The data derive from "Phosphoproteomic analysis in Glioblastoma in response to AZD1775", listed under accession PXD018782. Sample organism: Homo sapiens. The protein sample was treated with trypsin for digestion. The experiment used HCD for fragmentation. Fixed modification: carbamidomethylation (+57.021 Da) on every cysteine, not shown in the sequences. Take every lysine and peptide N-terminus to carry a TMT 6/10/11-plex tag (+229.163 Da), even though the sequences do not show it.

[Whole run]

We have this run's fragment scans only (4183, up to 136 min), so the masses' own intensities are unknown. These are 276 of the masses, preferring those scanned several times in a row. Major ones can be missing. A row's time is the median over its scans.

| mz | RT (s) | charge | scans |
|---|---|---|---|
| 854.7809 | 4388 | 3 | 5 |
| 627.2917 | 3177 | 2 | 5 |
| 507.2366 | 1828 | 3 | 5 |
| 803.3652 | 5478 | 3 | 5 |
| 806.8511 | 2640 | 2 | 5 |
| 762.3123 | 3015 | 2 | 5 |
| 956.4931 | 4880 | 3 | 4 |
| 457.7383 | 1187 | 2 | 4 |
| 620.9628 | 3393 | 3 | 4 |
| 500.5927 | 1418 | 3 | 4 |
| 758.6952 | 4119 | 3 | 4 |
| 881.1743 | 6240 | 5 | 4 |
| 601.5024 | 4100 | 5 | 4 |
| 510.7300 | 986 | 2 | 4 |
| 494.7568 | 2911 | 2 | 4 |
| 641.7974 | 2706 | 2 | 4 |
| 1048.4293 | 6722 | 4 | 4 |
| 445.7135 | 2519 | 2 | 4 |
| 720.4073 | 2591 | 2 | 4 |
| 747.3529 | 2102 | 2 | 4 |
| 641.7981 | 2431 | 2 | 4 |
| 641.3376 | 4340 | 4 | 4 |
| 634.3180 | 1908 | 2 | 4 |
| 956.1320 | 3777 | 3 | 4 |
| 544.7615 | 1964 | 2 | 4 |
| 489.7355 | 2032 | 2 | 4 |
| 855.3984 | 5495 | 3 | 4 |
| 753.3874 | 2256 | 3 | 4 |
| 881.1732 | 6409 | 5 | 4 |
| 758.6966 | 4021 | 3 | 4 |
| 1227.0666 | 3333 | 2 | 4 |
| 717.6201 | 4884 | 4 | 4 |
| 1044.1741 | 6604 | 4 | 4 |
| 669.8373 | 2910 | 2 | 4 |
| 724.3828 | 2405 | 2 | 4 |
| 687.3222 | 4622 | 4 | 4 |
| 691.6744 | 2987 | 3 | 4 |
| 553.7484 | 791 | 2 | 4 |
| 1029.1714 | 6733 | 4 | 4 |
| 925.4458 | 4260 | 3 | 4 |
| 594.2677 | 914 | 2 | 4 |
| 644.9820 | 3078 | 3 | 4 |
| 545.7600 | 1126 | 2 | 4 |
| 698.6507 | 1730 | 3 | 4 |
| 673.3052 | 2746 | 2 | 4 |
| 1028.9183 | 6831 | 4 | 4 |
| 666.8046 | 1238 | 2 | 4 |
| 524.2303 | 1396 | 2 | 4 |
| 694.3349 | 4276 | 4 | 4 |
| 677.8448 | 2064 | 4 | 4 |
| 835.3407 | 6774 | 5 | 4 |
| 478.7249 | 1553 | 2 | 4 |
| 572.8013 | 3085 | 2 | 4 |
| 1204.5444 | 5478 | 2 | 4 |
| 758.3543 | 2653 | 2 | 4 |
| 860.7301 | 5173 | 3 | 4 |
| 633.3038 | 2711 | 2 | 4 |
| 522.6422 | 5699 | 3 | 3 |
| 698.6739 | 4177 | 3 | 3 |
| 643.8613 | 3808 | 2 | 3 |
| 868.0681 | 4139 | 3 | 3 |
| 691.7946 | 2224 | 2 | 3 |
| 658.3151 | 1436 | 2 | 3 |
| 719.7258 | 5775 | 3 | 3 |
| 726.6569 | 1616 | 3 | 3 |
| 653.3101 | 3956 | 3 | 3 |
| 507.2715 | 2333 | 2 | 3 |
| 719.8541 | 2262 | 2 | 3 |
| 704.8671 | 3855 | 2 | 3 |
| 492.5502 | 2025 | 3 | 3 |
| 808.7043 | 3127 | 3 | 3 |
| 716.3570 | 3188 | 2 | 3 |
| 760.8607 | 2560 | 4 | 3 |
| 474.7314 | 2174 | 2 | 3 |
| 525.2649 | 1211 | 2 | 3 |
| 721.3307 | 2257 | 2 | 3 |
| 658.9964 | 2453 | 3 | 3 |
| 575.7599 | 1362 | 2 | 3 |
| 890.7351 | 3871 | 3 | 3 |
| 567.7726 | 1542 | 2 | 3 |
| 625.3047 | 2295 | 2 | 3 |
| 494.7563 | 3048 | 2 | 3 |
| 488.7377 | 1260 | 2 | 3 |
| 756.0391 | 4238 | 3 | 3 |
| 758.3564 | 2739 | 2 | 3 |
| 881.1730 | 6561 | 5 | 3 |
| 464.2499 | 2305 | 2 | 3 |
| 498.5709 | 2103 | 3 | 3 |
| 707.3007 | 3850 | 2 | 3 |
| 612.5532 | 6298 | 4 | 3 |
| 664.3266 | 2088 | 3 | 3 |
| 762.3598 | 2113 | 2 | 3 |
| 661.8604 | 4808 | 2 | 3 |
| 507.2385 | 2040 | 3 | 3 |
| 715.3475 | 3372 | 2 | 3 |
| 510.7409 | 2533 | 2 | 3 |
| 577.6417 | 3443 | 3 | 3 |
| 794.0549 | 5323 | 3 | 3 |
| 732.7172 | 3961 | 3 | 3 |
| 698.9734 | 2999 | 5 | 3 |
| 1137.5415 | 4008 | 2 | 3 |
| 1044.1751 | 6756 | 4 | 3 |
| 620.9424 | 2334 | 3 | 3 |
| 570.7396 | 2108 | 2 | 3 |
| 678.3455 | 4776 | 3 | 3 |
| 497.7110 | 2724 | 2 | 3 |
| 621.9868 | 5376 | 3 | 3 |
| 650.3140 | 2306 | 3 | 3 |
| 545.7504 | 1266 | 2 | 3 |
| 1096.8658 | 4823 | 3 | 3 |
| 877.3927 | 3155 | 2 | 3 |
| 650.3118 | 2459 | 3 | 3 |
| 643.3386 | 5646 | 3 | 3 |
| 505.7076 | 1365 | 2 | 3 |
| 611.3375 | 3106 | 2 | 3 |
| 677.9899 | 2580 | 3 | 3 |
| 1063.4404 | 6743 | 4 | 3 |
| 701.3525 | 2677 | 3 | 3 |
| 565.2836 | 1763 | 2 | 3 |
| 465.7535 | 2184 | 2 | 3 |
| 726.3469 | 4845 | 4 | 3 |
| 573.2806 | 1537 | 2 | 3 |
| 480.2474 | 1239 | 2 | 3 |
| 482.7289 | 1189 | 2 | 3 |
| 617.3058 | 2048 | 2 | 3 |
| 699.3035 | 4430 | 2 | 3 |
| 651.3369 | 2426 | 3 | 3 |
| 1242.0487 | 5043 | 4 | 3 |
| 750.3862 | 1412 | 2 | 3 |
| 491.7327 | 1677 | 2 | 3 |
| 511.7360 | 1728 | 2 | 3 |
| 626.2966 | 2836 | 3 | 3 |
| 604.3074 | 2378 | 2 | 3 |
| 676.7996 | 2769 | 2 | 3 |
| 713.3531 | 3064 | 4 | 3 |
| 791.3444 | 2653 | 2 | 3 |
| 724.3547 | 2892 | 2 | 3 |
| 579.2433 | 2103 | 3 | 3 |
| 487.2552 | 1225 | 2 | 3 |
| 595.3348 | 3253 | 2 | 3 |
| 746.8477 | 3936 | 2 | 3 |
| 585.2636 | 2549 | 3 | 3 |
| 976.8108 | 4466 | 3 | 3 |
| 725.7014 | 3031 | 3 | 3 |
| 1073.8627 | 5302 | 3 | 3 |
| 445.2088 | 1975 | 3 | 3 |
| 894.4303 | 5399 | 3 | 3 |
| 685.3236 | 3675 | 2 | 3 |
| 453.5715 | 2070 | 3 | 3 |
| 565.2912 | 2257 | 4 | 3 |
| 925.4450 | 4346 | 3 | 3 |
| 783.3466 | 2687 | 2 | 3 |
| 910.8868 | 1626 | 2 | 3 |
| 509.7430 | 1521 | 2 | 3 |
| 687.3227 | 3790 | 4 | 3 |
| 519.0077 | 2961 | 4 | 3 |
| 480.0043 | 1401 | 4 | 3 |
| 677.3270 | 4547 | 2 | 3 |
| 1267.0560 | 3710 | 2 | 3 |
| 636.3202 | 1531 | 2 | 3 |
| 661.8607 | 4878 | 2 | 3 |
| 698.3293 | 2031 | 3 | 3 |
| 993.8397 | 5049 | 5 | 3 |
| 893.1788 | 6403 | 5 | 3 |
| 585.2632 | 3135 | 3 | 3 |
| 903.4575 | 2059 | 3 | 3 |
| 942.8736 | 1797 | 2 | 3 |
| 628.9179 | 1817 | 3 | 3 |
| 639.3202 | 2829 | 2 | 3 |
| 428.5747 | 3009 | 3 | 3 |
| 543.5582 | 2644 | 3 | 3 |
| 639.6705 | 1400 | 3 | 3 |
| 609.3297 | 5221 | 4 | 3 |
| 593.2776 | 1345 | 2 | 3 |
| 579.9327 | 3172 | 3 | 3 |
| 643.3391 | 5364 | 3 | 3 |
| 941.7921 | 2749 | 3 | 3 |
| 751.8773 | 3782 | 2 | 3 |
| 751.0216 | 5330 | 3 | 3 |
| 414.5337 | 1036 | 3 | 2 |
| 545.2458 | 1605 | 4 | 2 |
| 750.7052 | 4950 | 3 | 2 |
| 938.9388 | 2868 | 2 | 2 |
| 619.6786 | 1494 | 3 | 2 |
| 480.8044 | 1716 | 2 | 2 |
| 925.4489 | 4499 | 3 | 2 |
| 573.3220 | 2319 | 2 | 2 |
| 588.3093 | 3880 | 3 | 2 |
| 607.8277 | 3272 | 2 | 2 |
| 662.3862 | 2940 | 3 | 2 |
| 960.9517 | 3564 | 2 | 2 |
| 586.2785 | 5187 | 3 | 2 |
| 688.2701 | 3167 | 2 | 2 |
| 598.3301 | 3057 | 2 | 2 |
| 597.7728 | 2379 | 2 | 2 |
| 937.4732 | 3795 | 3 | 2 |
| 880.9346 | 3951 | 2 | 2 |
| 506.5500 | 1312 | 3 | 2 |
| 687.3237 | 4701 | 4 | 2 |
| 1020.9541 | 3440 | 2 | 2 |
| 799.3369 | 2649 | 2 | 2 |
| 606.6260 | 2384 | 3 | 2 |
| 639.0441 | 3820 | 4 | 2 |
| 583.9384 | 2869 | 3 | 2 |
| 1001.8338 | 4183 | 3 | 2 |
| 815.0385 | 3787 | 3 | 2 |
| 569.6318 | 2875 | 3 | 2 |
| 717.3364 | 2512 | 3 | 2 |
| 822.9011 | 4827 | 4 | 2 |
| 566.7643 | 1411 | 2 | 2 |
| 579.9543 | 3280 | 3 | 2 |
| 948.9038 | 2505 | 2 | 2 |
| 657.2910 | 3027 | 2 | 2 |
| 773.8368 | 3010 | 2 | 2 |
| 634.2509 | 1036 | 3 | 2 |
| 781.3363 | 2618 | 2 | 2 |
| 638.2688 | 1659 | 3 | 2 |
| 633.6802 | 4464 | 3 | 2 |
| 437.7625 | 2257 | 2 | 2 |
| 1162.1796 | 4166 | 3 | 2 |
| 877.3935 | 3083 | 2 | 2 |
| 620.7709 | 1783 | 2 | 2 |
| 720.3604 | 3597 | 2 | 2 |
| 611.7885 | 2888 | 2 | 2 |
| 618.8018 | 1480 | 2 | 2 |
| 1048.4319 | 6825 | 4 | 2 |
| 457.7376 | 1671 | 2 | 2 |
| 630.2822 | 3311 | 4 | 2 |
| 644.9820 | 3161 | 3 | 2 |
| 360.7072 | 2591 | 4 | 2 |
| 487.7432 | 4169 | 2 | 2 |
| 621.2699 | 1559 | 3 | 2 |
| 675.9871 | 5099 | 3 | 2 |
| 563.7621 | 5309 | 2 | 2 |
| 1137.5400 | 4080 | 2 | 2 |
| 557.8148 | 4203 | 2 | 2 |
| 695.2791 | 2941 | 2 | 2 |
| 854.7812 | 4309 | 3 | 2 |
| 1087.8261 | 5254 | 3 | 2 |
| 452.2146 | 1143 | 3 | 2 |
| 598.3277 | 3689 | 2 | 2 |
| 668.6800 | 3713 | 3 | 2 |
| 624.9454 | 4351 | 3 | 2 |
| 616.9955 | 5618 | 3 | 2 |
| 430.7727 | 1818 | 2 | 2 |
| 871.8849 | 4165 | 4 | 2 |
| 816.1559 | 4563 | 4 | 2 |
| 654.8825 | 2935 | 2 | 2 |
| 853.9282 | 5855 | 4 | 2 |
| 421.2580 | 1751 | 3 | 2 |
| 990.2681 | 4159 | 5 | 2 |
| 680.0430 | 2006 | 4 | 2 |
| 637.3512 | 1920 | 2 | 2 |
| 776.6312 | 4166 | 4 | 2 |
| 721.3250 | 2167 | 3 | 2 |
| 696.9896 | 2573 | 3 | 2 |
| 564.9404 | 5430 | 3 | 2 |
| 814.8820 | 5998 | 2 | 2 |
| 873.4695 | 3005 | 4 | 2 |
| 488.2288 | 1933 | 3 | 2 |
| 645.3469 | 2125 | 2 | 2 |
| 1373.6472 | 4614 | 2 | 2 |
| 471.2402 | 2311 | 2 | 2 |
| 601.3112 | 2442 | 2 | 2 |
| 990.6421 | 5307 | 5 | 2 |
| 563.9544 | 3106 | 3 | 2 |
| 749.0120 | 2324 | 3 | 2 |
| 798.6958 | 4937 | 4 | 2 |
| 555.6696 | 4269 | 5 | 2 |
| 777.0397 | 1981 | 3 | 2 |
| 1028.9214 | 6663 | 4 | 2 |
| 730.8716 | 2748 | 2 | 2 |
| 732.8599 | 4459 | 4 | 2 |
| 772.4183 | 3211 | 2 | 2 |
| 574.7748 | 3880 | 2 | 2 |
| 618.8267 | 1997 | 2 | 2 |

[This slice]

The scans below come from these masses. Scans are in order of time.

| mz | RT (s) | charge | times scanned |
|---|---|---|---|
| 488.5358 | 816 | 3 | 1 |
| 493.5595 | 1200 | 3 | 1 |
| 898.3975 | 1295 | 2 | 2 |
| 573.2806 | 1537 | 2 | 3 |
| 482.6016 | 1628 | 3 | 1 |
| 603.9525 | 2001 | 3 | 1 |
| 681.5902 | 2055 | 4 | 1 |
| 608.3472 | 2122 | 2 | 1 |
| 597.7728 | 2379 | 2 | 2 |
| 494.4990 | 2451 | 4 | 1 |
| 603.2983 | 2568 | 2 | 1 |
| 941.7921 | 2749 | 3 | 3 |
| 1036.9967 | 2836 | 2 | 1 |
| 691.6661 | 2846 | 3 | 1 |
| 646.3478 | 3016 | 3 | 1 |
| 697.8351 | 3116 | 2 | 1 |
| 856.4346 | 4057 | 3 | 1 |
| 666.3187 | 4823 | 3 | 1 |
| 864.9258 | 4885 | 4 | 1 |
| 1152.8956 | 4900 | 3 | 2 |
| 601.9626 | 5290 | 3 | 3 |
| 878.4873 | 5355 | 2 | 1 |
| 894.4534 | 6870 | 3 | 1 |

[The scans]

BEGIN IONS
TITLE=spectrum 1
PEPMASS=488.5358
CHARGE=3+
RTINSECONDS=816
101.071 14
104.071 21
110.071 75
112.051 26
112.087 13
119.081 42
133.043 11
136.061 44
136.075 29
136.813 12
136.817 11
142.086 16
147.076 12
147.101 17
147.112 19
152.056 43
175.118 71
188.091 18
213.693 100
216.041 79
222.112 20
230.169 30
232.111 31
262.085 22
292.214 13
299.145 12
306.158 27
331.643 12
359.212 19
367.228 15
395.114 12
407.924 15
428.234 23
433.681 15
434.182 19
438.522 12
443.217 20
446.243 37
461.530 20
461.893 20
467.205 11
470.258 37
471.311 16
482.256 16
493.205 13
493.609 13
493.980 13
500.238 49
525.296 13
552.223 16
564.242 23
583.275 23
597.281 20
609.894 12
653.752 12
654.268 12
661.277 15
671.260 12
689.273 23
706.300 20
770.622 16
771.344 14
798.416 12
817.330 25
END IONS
Assignment: ESY[+79.9663]QM[+15.9949]GHMR (firm)
Assignments: imm(Q) (101.071), imm(H) (110.071), imm(R-NH3) (112.087), imm(Y) (136.075), y1 (175.118), imm(Y(ph)) (216.041), y3²⁺ (222.112), cleaved tag (230.169), y2 (306.158), b1 (359.212), b2-H2O (428.234), y3 (443.217), b2 (446.243), prec-CH4SO³⁺ (467.205), y4 (500.238), y5-CH4SO (583.275), a3 (661.277), b3-H2O (671.260), b3 (689.273), b4 (817.330)

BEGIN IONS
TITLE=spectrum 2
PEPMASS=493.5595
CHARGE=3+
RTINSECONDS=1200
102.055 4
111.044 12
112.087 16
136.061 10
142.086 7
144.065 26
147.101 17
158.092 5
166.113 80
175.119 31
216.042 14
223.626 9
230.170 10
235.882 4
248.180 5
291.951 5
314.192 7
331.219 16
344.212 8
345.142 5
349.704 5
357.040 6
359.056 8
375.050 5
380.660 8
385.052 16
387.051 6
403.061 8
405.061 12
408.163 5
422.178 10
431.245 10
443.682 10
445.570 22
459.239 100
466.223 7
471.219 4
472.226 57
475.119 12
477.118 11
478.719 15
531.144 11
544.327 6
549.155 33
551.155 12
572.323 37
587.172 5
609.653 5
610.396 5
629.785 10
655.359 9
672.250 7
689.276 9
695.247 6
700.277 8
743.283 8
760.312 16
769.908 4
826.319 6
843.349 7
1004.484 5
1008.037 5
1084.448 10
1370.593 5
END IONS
Assignment: GGDLM[+15.9949]AY[+79.9663]DRR (firm)
Assignments: imm(R-NH3) (112.087), y1-NH3 (158.092), y2²⁺ (166.113), y1 (175.119), imm(Y(ph)) (216.042), y3²⁺ (223.626), cleaved tag (230.170), y2-NH3 (314.192), y2 (331.219), b2 (344.212), y4²⁺ (345.142), y5²⁺ (380.660), a3 (431.245), b3 (459.239), prec-CH4SO³⁺ (472.226), a4 (544.327), b4 (572.323), b5-CH4SO (655.359), y4-NH3 (672.250), y4 (689.276), y5-NH3 (743.283), y5 (760.312), y6-CH4SO (843.349), b8-CH4SO (1084.448)

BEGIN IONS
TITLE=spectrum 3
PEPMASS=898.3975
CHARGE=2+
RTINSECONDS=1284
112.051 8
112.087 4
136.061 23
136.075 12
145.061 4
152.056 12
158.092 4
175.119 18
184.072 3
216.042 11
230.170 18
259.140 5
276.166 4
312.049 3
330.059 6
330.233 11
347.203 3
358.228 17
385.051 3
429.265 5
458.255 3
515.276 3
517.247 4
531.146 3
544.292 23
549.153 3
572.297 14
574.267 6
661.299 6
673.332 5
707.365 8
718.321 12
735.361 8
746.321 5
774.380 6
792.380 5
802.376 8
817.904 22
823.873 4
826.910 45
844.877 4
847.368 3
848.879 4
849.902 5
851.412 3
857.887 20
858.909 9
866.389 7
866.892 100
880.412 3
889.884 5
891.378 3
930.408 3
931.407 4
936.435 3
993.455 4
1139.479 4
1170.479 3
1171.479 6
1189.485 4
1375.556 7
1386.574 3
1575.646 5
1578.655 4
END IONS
Assignment: QADEEM[+15.9949]TGY[+79.9663]VATR (good)
Assignments: imm(R-NH3) (112.087), imm(Y) (136.075), y1-NH3 (158.092), y1 (175.119), imm(Y(ph)) (216.042), cleaved tag (230.170), y2-NH3 (259.140), y2 (276.166), a1 (330.233), y3 (347.203), b1 (358.228), b2 (429.265), b3 (544.292), b4 (673.332), y6 (746.321), a5 (774.380), b5 (802.376), y7 (847.368), prec-CH4SO²⁺ (866.389), prec-NH3²⁺ (889.884), y8-CH4SO (930.408), b6-H2O (931.407)

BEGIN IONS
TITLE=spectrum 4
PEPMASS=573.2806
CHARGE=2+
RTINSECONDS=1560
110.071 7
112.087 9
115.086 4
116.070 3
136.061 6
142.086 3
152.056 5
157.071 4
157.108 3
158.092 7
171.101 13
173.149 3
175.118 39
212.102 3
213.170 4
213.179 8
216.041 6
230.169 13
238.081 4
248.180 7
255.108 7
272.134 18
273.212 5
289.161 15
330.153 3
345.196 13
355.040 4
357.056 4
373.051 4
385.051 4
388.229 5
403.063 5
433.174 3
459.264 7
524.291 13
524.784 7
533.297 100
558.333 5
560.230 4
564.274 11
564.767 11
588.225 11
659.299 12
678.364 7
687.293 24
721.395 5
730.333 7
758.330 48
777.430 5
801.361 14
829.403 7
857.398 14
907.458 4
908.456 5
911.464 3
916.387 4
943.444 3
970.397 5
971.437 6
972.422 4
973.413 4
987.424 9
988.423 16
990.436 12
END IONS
Assignment: DY[+79.9663]VAVNR (firm)
Assignments: imm(R-NH3) (112.087), y1-H2O (157.108), y1-NH3 (158.092), y1 (175.118), imm(Y(ph)) (216.041), cleaved tag (230.169), y2-NH3 (272.134), y2 (289.161), b1 (345.196), y3 (388.229), y4 (459.264), prec-H3PO4²⁺ (524.291), y5 (558.333), a2 (560.230), prec-H2O²⁺ (564.274), prec-NH3²⁺ (564.767), b2 (588.225), a3 (659.299), b3 (687.293), a4 (730.333), b4 (758.330), y6 (801.361), a5 (829.403), b5 (857.398), a6 (943.444), b6 (971.437)

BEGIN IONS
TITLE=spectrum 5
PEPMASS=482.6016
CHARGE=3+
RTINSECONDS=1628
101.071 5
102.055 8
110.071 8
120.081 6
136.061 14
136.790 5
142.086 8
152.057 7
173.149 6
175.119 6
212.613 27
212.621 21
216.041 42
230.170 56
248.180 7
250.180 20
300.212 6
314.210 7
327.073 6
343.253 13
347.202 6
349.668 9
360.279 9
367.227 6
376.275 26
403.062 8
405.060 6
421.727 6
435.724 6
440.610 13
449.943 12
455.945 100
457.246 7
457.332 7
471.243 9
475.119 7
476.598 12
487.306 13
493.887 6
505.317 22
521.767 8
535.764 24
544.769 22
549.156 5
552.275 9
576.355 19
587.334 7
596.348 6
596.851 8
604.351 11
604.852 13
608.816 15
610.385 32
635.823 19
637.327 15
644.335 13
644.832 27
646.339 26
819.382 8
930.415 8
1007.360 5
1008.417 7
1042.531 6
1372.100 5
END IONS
Assignment: LRQY[+79.9663]AEK (firm)
Assignments: imm(Q) (101.071), imm(E) (102.055), imm(Y(ph)) (216.041), cleaved tag (230.170), b2²⁺ (250.180), b3²⁺ (314.210), b1 (343.253), y1 (376.275), b4²⁺ (435.724), prec-H3PO4³⁺ (449.943), b5²⁺ (471.243), prec-H2O³⁺ (476.598), y2-H2O (487.306), y2 (505.317), b6²⁺ (535.764), y6²⁺ (552.275), y3 (576.355), b3-NH3 (610.385), y4 (819.382), y5-NH3 (930.415)

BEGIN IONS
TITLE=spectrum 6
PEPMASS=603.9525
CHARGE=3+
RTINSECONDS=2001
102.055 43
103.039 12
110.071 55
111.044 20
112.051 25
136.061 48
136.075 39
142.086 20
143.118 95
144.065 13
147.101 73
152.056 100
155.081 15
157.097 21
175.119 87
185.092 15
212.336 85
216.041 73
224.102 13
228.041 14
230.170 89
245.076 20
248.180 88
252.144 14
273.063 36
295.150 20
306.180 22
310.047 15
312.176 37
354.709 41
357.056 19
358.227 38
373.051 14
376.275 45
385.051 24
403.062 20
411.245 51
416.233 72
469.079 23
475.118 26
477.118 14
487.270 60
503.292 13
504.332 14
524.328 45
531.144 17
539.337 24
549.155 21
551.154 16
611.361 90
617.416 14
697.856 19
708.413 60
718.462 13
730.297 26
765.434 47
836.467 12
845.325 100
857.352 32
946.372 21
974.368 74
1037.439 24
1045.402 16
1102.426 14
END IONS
Assignment: QEY[+79.9663]DEAGPSIVHR (firm)
Assignments: imm(E) (102.055), imm(H) (110.071), imm(Y) (136.075), y1 (175.119), imm(Y(ph)) (216.041), cleaved tag (230.170), y2-NH3 (295.150), y5²⁺ (306.180), y2 (312.176), y6²⁺ (354.709), b1 (358.227), y3 (411.245), b2 (487.270), y4 (524.328), y5 (611.361), y6 (708.413), b3 (730.297), y7 (765.434), y8 (836.467), b4 (845.325), a5 (946.372), b5 (974.368), b6 (1045.402), b7 (1102.426)

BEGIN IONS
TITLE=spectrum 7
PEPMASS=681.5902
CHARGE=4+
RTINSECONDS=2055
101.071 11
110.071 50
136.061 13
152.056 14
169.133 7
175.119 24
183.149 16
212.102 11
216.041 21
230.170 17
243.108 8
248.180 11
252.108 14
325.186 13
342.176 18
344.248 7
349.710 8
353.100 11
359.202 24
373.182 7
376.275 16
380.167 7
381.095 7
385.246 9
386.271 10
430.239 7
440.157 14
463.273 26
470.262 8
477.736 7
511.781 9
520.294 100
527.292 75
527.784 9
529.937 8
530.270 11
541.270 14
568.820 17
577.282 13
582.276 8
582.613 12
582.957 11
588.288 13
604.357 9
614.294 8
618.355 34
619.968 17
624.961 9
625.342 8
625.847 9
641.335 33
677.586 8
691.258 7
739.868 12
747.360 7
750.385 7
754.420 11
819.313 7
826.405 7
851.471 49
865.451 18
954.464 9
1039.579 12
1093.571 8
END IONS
Assignment: SGAEEASGHRQDTEERARPAPSR (good)
Assignments: imm(Q) (101.071), imm(H) (110.071), y1 (175.119), cleaved tag (230.170), y3-NH3 (342.176), y3 (359.202), y4 (430.239), y9-NH3²⁺ (511.781), y9²⁺ (520.294), y5 (527.292), y21⁴⁺ (588.288), y9 (1039.579)

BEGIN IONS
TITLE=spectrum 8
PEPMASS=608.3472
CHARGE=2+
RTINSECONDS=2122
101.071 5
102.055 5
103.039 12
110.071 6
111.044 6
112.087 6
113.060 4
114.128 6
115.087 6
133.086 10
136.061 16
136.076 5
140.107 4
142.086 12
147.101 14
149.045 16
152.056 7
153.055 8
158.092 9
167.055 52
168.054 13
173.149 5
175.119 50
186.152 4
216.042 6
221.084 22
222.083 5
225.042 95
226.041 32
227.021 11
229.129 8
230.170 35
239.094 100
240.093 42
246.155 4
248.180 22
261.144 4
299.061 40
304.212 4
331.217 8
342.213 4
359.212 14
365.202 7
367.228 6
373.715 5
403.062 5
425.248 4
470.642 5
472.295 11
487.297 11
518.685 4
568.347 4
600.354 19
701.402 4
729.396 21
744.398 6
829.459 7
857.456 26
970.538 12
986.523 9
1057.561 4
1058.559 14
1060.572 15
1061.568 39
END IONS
Assignment: ELQEQLAR (firm)
Assignments: imm(Q) (101.071), imm(E) (102.055), imm(R-NH3) (112.087), y1-NH3 (158.092), y1 (175.119), y2-NH3 (229.129), cleaved tag (230.170), y2 (246.155), a1 (331.217), y3-NH3 (342.213), b1 (359.212), b2 (472.295), y4 (487.297), b3 (600.354), a4 (701.402), b4 (729.396), y6 (744.398), a5 (829.459), b5 (857.456), b6 (970.538)

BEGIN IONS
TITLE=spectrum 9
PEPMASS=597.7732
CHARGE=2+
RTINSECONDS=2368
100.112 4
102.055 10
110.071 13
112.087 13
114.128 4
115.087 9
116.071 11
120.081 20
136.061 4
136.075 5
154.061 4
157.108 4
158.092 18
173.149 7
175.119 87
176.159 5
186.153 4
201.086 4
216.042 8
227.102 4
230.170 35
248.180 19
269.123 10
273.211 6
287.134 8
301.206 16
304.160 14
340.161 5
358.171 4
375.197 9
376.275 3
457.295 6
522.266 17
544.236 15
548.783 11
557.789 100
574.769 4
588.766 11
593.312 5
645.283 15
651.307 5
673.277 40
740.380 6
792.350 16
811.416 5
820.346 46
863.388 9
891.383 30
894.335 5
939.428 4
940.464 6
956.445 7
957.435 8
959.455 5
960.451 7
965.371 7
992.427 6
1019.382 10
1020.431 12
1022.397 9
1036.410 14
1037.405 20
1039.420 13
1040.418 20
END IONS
Assignment: AY[+79.9663]EFAER (firm)
Assignments: imm(E) (102.055), imm(R-NH3) (112.087), imm(F) (120.081), imm(Y) (136.075), y1-H2O (157.108), y1-NH3 (158.092), y1 (175.119), internal-AE (201.086), imm(Y(ph)) (216.042), cleaved tag (230.170), a1 (273.211), y2-NH3 (287.134), b1 (301.206), y2 (304.160), y3-NH3 (358.171), y3 (375.197), y4 (522.266), b2 (544.236), prec-H3PO4²⁺ (548.783), prec-H2O²⁺ (588.766), a3 (645.283), y5 (651.307), b3 (673.277), a4 (792.350), b4 (820.346), a5 (863.388), b5 (891.383), y6 (894.335), a6 (992.427), b6 (1020.431)

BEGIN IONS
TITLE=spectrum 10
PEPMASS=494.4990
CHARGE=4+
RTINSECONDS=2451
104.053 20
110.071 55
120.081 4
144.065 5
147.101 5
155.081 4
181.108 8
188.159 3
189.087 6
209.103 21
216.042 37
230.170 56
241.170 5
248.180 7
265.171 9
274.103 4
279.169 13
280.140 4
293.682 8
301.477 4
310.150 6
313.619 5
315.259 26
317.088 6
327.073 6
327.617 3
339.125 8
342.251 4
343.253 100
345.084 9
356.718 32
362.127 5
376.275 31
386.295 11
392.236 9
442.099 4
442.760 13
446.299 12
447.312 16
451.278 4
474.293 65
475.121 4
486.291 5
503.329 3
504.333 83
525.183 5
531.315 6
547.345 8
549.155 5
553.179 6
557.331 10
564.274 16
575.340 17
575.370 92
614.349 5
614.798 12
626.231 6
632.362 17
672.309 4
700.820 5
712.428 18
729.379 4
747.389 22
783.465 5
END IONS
Assignment: LMTGDTY[+79.9663]TAHAGAK (firm)
Assignments: imm(M) (104.053), imm(H) (110.071), internal-AH-CO (181.108), internal-AH (209.103), imm(Y(ph)) (216.042), cleaved tag (230.170), internal-TGD (274.103), internal-AHA (280.140), internal-TAH (310.150), a1 (315.259), internal-TY[+79.9663]-CO (317.088), internal-TY[+79.9663]-H2O (327.073), b1 (343.253), internal-TY[+79.9663] (345.084), y5²⁺ (356.718), y1 (376.275), y6²⁺ (392.236), y7²⁺ (442.760), a2 (446.299), y2 (447.312), b2 (474.293), y3 (504.333), a3 (547.345), internal-Y[+79.9663]TAH (553.179), b3-H2O (557.331), y8²⁺ (564.274), b3 (575.340), y4 (575.370), b4-H2O (614.349), y9²⁺ (614.798), b4 (632.362), y10²⁺ (672.309), y5 (712.428), b5-H2O (729.379), b5 (747.389), y6 (783.465)

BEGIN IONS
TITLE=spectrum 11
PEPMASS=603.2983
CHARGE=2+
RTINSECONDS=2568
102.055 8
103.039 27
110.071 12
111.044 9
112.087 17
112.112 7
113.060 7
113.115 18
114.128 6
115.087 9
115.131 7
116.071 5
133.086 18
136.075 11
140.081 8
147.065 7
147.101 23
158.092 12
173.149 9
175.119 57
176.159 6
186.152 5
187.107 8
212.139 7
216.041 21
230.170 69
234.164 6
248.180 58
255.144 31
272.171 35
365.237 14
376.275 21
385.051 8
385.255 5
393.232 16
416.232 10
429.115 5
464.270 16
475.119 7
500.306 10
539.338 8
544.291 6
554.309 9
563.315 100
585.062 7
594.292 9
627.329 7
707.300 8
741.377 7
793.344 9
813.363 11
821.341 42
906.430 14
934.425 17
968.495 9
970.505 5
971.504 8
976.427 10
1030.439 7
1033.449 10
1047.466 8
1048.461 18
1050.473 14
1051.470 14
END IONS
Assignment: YAY[+79.9663]NLPR (firm)
Assignments: imm(R-NH3) (112.087), imm(Y) (136.075), y1-NH3 (158.092), y1 (175.119), imm(Y(ph)) (216.041), cleaved tag (230.170), y2-NH3 (255.144), y2 (272.171), a1 (365.237), y3 (385.255), b1 (393.232), internal-AY[+79.9663]N (429.115), b2 (464.270), prec-H3PO4²⁺ (554.309), prec-H2O²⁺ (594.292), b3 (707.300), a4 (793.344), y6 (813.363), b4 (821.341), a5 (906.430), b5 (934.425)

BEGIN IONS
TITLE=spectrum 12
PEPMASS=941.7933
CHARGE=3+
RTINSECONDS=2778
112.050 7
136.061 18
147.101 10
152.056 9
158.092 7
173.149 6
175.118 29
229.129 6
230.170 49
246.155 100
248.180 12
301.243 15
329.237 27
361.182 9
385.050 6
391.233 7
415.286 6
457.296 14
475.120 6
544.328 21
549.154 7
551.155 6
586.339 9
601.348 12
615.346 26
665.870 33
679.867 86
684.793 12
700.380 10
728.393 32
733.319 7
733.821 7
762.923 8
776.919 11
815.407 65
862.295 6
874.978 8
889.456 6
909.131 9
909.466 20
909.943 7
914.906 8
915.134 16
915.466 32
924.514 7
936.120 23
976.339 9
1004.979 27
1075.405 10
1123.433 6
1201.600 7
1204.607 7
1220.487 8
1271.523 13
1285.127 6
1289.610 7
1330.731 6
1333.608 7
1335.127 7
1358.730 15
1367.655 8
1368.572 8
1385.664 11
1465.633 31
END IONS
Assignment: VQENDGKEPPPVVNY[+79.9663]EEDAR (firm)
Assignments: y1-NH3 (158.092), y1 (175.118), y2-NH3 (229.129), cleaved tag (230.170), y2 (246.155), a1 (301.243), b1 (329.237), y3 (361.182), internal-PPPV (391.233), internal-GK (415.286), b2 (457.296), internal-GKE (544.328), b3 (586.339), b7²⁺ (615.346), b8²⁺ (679.867), y11²⁺ (684.793), b4 (700.380), b9²⁺ (728.393), y12²⁺ (733.319), y12²⁺ iso1 (733.821), b10²⁺ (776.919), b5 (815.407), y6 (862.295), b12²⁺ (874.978), prec-H3PO4³⁺ (909.131), prec-H3PO4³⁺ iso1 (909.466), b13²⁺ (924.514), prec-NH3³⁺ (936.120), y7 (976.339), y15²⁺ (1004.979), y8 (1075.405), y10 (1271.523), b18²⁺ (1289.610), a8 (1330.731), b8 (1358.730), y11 (1368.572), y12 (1465.633)

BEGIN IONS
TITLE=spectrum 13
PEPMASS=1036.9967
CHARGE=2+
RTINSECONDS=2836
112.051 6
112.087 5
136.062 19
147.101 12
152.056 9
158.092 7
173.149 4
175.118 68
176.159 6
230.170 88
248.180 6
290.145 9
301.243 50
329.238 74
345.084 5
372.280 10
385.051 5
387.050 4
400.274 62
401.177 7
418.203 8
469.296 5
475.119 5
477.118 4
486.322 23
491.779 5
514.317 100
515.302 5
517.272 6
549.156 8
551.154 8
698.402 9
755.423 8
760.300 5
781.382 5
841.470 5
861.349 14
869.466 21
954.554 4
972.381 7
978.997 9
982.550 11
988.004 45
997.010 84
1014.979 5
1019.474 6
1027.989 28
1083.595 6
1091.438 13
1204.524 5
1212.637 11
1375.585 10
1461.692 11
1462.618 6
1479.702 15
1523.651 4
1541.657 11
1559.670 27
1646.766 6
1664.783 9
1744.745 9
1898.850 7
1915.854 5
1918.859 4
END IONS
Assignment: VANPSGNLTETY[+79.9663]VQDR (firm)
Assignments: imm(R-NH3) (112.087), y1-NH3 (158.092), y1 (175.118), cleaved tag (230.170), y2 (290.145), a1 (301.243), b1 (329.238), internal-TY[+79.9663] (345.084), a2 (372.280), b2 (400.274), y3-NH3 (401.177), y3 (418.203), a3 (486.322), b3 (514.317), y4 (517.272), b5 (698.402), b6 (755.423), y5 (760.300), a7 (841.470), y6 (861.349), b7 (869.466), a8 (954.554), y7-H2O (972.381), b8 (982.550), prec-H3PO4²⁺ (988.004), prec-H2O²⁺ (1027.989), b9 (1083.595), y8 (1091.438), y9 (1204.524), b10 (1212.637), y11 (1375.585), y12 (1462.618), y13-H2O (1541.657), y13 (1559.670), y15 (1744.745)

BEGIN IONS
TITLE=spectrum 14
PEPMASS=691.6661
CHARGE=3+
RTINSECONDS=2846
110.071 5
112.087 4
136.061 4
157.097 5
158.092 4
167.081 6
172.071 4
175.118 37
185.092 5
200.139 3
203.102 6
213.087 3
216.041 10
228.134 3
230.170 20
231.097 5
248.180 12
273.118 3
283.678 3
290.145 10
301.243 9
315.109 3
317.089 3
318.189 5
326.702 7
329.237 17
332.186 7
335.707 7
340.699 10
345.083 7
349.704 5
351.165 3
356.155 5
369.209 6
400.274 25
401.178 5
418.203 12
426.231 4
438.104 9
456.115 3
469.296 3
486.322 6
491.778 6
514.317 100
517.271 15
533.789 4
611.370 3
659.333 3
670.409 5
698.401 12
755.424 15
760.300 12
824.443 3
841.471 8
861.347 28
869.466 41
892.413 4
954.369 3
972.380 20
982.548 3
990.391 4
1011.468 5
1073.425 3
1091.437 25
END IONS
Same neutral mass as scan 13, in a different charge state and at about the same time. The peaks in common include scan 13's b8, y1, y2, y3, y4, y5, y6 and y8.
Assignment: VANPSGNLTETY[+79.9663]VQDR (firm)
Assignments: imm(R-NH3) (112.087), internal-PS-CO (157.097), y1-NH3 (158.092), internal-PS-H2O (167.081), internal-GN (172.071), y1 (175.118), internal-PS (185.092), internal-NL-CO (200.139), internal-TE-CO (203.102), internal-TE-H2O (213.087), imm(Y(ph)) (216.041), internal-NL (228.134), cleaved tag (230.170), internal-TE (231.097), y2-NH3 (273.118), y2 (290.145), a1 (301.243), internal-TY[+79.9663]-CO (317.089), b1 (329.237), internal-TY[+79.9663] (345.083), internal-NPSG (356.155), b2 (400.274), y3-NH3 (401.178), y3 (418.203), a3 (486.322), b3 (514.317), y4 (517.271), b4 (611.370), a5 (670.409), b5 (698.401), b6 (755.424), y5 (760.300), a7 (841.471), y6 (861.347), b7 (869.466), y7-H2O (972.380), b8 (982.548), y7 (990.391), y8-H2O (1073.425), y8 (1091.437)

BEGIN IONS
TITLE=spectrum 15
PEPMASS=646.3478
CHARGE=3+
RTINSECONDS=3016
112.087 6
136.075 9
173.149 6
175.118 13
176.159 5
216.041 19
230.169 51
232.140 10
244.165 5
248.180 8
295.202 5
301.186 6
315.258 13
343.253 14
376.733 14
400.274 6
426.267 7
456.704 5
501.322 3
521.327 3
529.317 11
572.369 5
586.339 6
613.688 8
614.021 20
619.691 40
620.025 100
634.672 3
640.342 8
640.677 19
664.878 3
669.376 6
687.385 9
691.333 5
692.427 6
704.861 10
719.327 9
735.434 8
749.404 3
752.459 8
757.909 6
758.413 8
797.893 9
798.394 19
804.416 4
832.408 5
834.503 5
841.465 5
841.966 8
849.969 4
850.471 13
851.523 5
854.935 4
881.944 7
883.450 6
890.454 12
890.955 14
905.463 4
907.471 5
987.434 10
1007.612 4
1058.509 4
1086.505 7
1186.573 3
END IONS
Assignment: IGEGTY[+79.9663]GVVYKGR (firm)
Assignments: imm(R-NH3) (112.087), imm(Y) (136.075), y1 (175.118), imm(Y(ph)) (216.041), cleaved tag (230.169), y2 (232.140), y3²⁺ (295.202), a1 (315.258), b1 (343.253), y4²⁺ (376.733), b2 (400.274), y5²⁺ (426.267), a3 (501.322), b3 (529.317), y3-NH3 (572.369), b4 (586.339), prec-H3PO4³⁺ (613.688), prec-H2O³⁺ (640.342), b5-H2O (669.376), b5 (687.385), y10²⁺ (704.861), y4-NH3 (735.434), y4 (752.459), y12²⁺ (797.893), y5-NH3 (834.503), y5 (851.523), b7 (987.434), y7 (1007.612), a8 (1058.509), b8 (1086.505)

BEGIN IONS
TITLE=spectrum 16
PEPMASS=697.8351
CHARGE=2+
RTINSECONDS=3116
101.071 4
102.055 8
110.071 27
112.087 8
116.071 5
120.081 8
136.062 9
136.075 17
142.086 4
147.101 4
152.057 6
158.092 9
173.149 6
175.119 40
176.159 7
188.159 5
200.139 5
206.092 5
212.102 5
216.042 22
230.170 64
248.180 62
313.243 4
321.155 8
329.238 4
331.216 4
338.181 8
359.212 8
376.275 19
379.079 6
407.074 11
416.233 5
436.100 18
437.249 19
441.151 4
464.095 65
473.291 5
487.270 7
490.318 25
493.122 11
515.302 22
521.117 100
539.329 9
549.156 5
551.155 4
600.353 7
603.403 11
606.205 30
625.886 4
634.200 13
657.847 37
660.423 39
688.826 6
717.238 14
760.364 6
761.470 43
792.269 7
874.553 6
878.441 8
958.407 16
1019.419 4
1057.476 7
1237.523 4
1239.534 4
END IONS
Assignment: EQIY[+79.9663]DVYR (good)
Assignments: imm(Q) (101.071), imm(E) (102.055), imm(R-NH3) (112.087), imm(Y) (136.075), y1-NH3 (158.092), y1 (175.119), imm(Y(ph)) (216.042), cleaved tag (230.170), y2-NH3 (321.155), a1 (331.216), y2 (338.181), b1 (359.212), y3 (437.249), b2 (487.270), b3 (600.353), prec-H2O²⁺ (688.826), b5 (958.407), y7-NH3 (1019.419), b6 (1057.476)

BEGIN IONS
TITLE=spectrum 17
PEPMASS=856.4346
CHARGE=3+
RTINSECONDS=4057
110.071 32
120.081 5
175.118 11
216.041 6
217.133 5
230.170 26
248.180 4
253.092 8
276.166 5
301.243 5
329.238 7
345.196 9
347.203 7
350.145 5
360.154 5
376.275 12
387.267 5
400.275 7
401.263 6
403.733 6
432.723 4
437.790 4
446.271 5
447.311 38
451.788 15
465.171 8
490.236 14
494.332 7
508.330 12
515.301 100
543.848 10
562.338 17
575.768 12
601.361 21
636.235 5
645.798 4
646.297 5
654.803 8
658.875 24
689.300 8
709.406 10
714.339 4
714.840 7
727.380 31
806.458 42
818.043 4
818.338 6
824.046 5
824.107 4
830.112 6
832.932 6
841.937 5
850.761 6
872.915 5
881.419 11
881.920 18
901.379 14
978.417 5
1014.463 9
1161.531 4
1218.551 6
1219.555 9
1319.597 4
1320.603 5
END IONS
Assignment: DKVTIADDY[+79.9663]SDPFDAK (good)
Assignments: imm(F) (120.081), imm(Y(ph)) (216.041), cleaved tag (230.170), b1 (345.196), internal-DPF (360.154), y1 (376.275), b3²⁺ (401.263), y5²⁺ (403.733), y2 (447.311), b4²⁺ (451.788), b5²⁺ (508.330), b6²⁺ (543.848), y3 (562.338), b7²⁺ (601.361), b8²⁺ (658.875), y4 (709.406), y5 (806.458), prec-NH3³⁺ (850.761), b11²⁺ (881.419), b11²⁺ iso1 (881.920)

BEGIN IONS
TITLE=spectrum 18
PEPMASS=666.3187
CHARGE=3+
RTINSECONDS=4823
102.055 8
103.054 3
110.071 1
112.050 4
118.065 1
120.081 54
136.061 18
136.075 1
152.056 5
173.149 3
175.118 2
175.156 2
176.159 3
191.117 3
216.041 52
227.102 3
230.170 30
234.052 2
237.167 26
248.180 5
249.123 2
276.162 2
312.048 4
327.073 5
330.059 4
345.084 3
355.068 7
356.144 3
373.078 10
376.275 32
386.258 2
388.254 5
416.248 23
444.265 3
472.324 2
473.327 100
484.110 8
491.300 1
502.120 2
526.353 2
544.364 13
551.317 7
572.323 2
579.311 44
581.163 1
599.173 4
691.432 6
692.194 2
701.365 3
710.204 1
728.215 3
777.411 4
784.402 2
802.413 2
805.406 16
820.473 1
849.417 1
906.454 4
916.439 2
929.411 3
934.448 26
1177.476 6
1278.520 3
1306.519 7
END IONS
Assignment: WYPEEY[+79.9663]EFAPK (firm)
Assignments: imm(E) (102.055), imm(F) (120.081), imm(Y) (136.075), imm(Y(ph)) (216.041), internal-PE (227.102), cleaved tag (230.170), y2²⁺ (237.167), internal-EY[+79.9663]-CO (345.084), internal-EY[+79.9663]-H2O (355.068), internal-PEE (356.144), internal-EY[+79.9663] (373.078), y1 (376.275), a1 (388.254), b1 (416.248), y2 (473.327), internal-EEY[+79.9663]-H2O (484.110), internal-EEY[+79.9663] (502.120), y3-H2O (526.353), y3 (544.364), a2 (551.317), b2 (579.311), internal-PEEY[+79.9663] (599.173), y4 (691.432), internal-PEEY[+79.9663]E (728.215), a4 (777.411), b4 (805.406), y5 (820.473), a5 (906.454), b5-H2O (916.439), b5 (934.448), b6 (1177.476), a7 (1278.520), b7 (1306.519)

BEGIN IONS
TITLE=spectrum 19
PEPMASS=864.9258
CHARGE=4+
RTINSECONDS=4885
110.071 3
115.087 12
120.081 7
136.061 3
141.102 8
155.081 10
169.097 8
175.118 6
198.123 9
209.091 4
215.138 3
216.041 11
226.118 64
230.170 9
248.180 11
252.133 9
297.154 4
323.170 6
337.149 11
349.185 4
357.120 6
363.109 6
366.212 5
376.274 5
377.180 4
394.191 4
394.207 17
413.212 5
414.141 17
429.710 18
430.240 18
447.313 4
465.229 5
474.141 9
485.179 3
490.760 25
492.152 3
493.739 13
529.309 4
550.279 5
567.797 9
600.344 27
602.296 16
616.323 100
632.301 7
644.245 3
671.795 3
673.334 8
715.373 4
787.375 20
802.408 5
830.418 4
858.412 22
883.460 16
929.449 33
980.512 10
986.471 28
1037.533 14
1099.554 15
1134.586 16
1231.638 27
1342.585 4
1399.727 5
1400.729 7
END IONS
Assignment: EQDANAAGLY[+79.9663]FTLEPQPAPPGPPADAVPTGR (firm)
Assignments: imm(F) (120.081), internal-PA-CO (141.102), internal-PG (155.081), internal-PA (169.097), y1 (175.118), internal-PQ-CO (198.123), internal-TL (215.138), imm(Y(ph)) (216.041), internal-PQ (226.118), cleaved tag (230.170), internal-PPG (252.133), internal-QPA (297.154), internal-PQP (323.170), y7-H2O²⁺ (349.185), internal-LY[+79.9663] (357.120), internal-PQPA (394.207), y4-NH3 (413.212), internal-GLY[+79.9663] (414.141), y4 (430.240), internal-Y[+79.9663]FT-H2O (474.141), internal-AGLY[+79.9663] (485.179), y10²⁺ (490.760), internal-Y[+79.9663]FT (492.152), y5 (529.309), y12²⁺ (567.797), y6 (600.344), b3 (602.296), y13²⁺ (616.323), b4 (673.334), y7 (715.373), b5 (787.375), a6 (830.418), b6 (858.412), y9 (883.460), b7 (929.449), y10 (980.512), b8 (986.471), y11 (1037.533), b9 (1099.554), y12 (1134.586), y13 (1231.638), b10 (1342.585), y15 (1399.727), y15 iso1 (1400.729)

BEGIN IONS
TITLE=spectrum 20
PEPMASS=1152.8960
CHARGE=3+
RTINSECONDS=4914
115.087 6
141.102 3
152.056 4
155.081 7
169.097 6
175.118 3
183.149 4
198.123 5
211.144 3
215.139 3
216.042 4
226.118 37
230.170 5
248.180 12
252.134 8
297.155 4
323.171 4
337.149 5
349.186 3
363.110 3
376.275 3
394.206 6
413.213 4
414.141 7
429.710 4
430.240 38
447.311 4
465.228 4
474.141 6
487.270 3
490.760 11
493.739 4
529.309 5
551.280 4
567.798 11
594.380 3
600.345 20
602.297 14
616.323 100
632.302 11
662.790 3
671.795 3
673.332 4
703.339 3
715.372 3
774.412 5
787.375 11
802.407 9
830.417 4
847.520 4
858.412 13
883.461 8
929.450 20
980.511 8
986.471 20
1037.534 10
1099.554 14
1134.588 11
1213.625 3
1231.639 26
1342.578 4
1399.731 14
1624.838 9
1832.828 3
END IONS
Same neutral mass as scan 19, at another charge and at about the same time. The peaks in common include scan 19's y10, y10²⁺, y11, y12, y12²⁺, y13, y13²⁺ and y15.
Assignment: EQDANAAGLY[+79.9663]FTLEPQPAPPGPPADAVPTGR (firm)
Assignments: internal-PA-CO (141.102), internal-PG (155.081), internal-PA (169.097), y1 (175.118), internal-PQ-CO (198.123), internal-TL (215.139), imm(Y(ph)) (216.042), internal-PQ (226.118), cleaved tag (230.170), internal-PPG (252.134), internal-QPA (297.155), internal-PQP (323.171), y7-H2O²⁺ (349.186), internal-PQPA (394.206), y4-NH3 (413.213), internal-GLY[+79.9663] (414.141), y4 (430.240), b2 (487.270), y10²⁺ (490.760), y5 (529.309), internal-PPADAV (551.280), y12²⁺ (567.798), y6 (600.345), b3 (602.297), y13²⁺ (616.323), b4 (673.332), y7 (715.372), b5 (787.375), a6 (830.417), b6 (858.412), y9 (883.461), b7 (929.450), y10 (980.511), b8 (986.471), y11 (1037.534), b9 (1099.554), y12 (1134.588), y13-H2O (1213.625), y13 (1231.639), b10 (1342.578), y15 (1399.731), y17 (1624.838), b14 (1832.828)

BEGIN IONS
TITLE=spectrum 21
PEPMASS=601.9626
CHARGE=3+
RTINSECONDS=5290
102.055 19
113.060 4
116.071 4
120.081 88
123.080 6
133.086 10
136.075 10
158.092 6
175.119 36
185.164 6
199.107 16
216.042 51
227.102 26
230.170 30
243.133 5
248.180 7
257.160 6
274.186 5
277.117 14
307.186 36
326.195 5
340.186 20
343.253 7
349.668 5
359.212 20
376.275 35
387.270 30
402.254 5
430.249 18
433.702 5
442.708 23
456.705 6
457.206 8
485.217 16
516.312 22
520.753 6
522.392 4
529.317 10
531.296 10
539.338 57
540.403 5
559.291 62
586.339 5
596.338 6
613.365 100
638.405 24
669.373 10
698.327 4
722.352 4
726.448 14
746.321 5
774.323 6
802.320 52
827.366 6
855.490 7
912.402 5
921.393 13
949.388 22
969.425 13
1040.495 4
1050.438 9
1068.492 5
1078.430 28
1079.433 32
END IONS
Assignment: EAEY[+79.9663]FELPELVR (firm)
Assignments: imm(E) (102.055), imm(F) (120.081), imm(Y) (136.075), y1-NH3 (158.092), y1 (175.119), internal-PE-CO (199.107), imm(Y(ph)) (216.042), internal-PE (227.102), cleaved tag (230.170), internal-EL (243.133), y2-NH3 (257.160), y2 (274.186), internal-FE (277.117), y5²⁺ (307.186), internal-ELP (340.186), b1 (359.212), y3 (387.270), a2 (402.254), b2 (430.249), y4 (516.312), a3 (531.296), b3 (559.291), y5-NH3 (596.338), y5 (613.365), y6 (726.448), a4 (774.323), b4 (802.320), y7 (855.490), a5 (921.393), b5 (949.388), a6 (1050.438), b6 (1078.430), b6 iso1 (1079.433)

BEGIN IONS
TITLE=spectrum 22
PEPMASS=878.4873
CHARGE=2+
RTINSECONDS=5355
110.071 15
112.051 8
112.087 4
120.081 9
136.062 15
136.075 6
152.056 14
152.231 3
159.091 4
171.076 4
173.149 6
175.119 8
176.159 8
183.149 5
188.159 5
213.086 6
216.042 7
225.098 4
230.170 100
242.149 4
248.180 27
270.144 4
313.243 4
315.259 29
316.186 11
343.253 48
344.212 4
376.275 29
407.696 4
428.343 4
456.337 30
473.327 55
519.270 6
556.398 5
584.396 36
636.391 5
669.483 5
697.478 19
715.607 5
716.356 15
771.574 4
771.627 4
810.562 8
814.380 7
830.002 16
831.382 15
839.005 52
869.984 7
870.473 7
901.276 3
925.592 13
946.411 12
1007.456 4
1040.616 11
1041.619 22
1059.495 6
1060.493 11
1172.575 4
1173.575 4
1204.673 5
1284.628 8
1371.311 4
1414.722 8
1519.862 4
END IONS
Assignment: IIQLLDDY[+79.9663]PK (firm)
Assignments: imm(Y) (136.075), imm(Y(ph)) (216.042), cleaved tag (230.170), internal-IQ (242.149), a1 (315.259), b1 (343.253), y1 (376.275), a2 (428.343), b2 (456.337), y2 (473.327), a3 (556.398), b3 (584.396), a4 (669.483), b4 (697.478), y3 (716.356), b5 (810.562), y4 (831.382), b6 (925.592), y5 (946.411), b7 (1040.616), y6 (1059.495), y7 (1172.575), y7 iso1 (1173.575)

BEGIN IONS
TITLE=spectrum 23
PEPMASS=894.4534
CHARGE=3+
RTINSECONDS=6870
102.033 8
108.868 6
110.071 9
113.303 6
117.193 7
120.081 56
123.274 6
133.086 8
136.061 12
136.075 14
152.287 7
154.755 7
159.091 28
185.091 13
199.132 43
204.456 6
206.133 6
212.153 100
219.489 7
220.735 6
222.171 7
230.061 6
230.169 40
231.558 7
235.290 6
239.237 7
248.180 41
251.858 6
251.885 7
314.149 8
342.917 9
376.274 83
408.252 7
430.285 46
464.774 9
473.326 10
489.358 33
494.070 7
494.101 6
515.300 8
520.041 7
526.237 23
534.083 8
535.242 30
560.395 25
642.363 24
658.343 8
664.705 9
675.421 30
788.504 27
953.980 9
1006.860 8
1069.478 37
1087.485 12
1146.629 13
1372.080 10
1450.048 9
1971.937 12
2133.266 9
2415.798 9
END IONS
Assignment: TVPDY[+79.9663]TTFTTVGDWLDAIK (firm)
Assignments: imm(F) (120.081), imm(Y) (136.075), imm(W) (159.091), cleaved tag (230.169), y1 (376.274), b2 (430.285), y2 (489.358), y3 (560.395), b4 (642.363), y4 (675.421), y5 (788.504), b7-H2O (1069.478), b7 (1087.485), y8 (1146.629)

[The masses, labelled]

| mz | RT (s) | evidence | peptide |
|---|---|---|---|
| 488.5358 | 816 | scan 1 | ESY[+79.9663]QM[+15.9949]GHMR |
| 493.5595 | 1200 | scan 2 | GGDLM[+15.9949]AY[+79.9663]DRR |
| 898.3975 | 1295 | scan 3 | QADEEM[+15.9949]TGY[+79.9663]VATR |
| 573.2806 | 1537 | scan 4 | DY[+79.9663]VAVNR |
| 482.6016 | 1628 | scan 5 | LRQY[+79.9663]AEK |
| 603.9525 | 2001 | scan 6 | QEY[+79.9663]DEAGPSIVHR |
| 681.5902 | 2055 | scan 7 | SGAEEASGHRQDTEERARPAPSR |
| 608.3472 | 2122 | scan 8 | ELQEQLAR |
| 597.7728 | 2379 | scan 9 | AY[+79.9663]EFAER |
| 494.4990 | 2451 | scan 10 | LMTGDTY[+79.9663]TAHAGAK |
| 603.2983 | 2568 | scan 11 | YAY[+79.9663]NLPR |
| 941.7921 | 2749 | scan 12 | VQENDGKEPPPVVNY[+79.9663]EEDAR |
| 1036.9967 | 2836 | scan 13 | VANPSGNLTETY[+79.9663]VQDR |
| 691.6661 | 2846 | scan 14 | VANPSGNLTETY[+79.9663]VQDR |
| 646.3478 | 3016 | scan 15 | IGEGTY[+79.9663]GVVYKGR |
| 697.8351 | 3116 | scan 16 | EQIY[+79.9663]DVYR |
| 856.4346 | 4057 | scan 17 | DKVTIADDY[+79.9663]SDPFDAK |
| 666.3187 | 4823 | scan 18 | WYPEEY[+79.9663]EFAPK |
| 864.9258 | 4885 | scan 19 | EQDANAAGLY[+79.9663]FTLEPQPAPPGPPADAVPTGR |
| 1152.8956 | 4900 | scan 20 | EQDANAAGLY[+79.9663]FTLEPQPAPPGPPADAVPTGR |
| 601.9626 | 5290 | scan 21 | EAEY[+79.9663]FELPELVR |
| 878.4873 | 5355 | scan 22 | IIQLLDDY[+79.9663]PK |
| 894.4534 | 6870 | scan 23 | TVPDY[+79.9663]TTFTTVGDWLDAIK |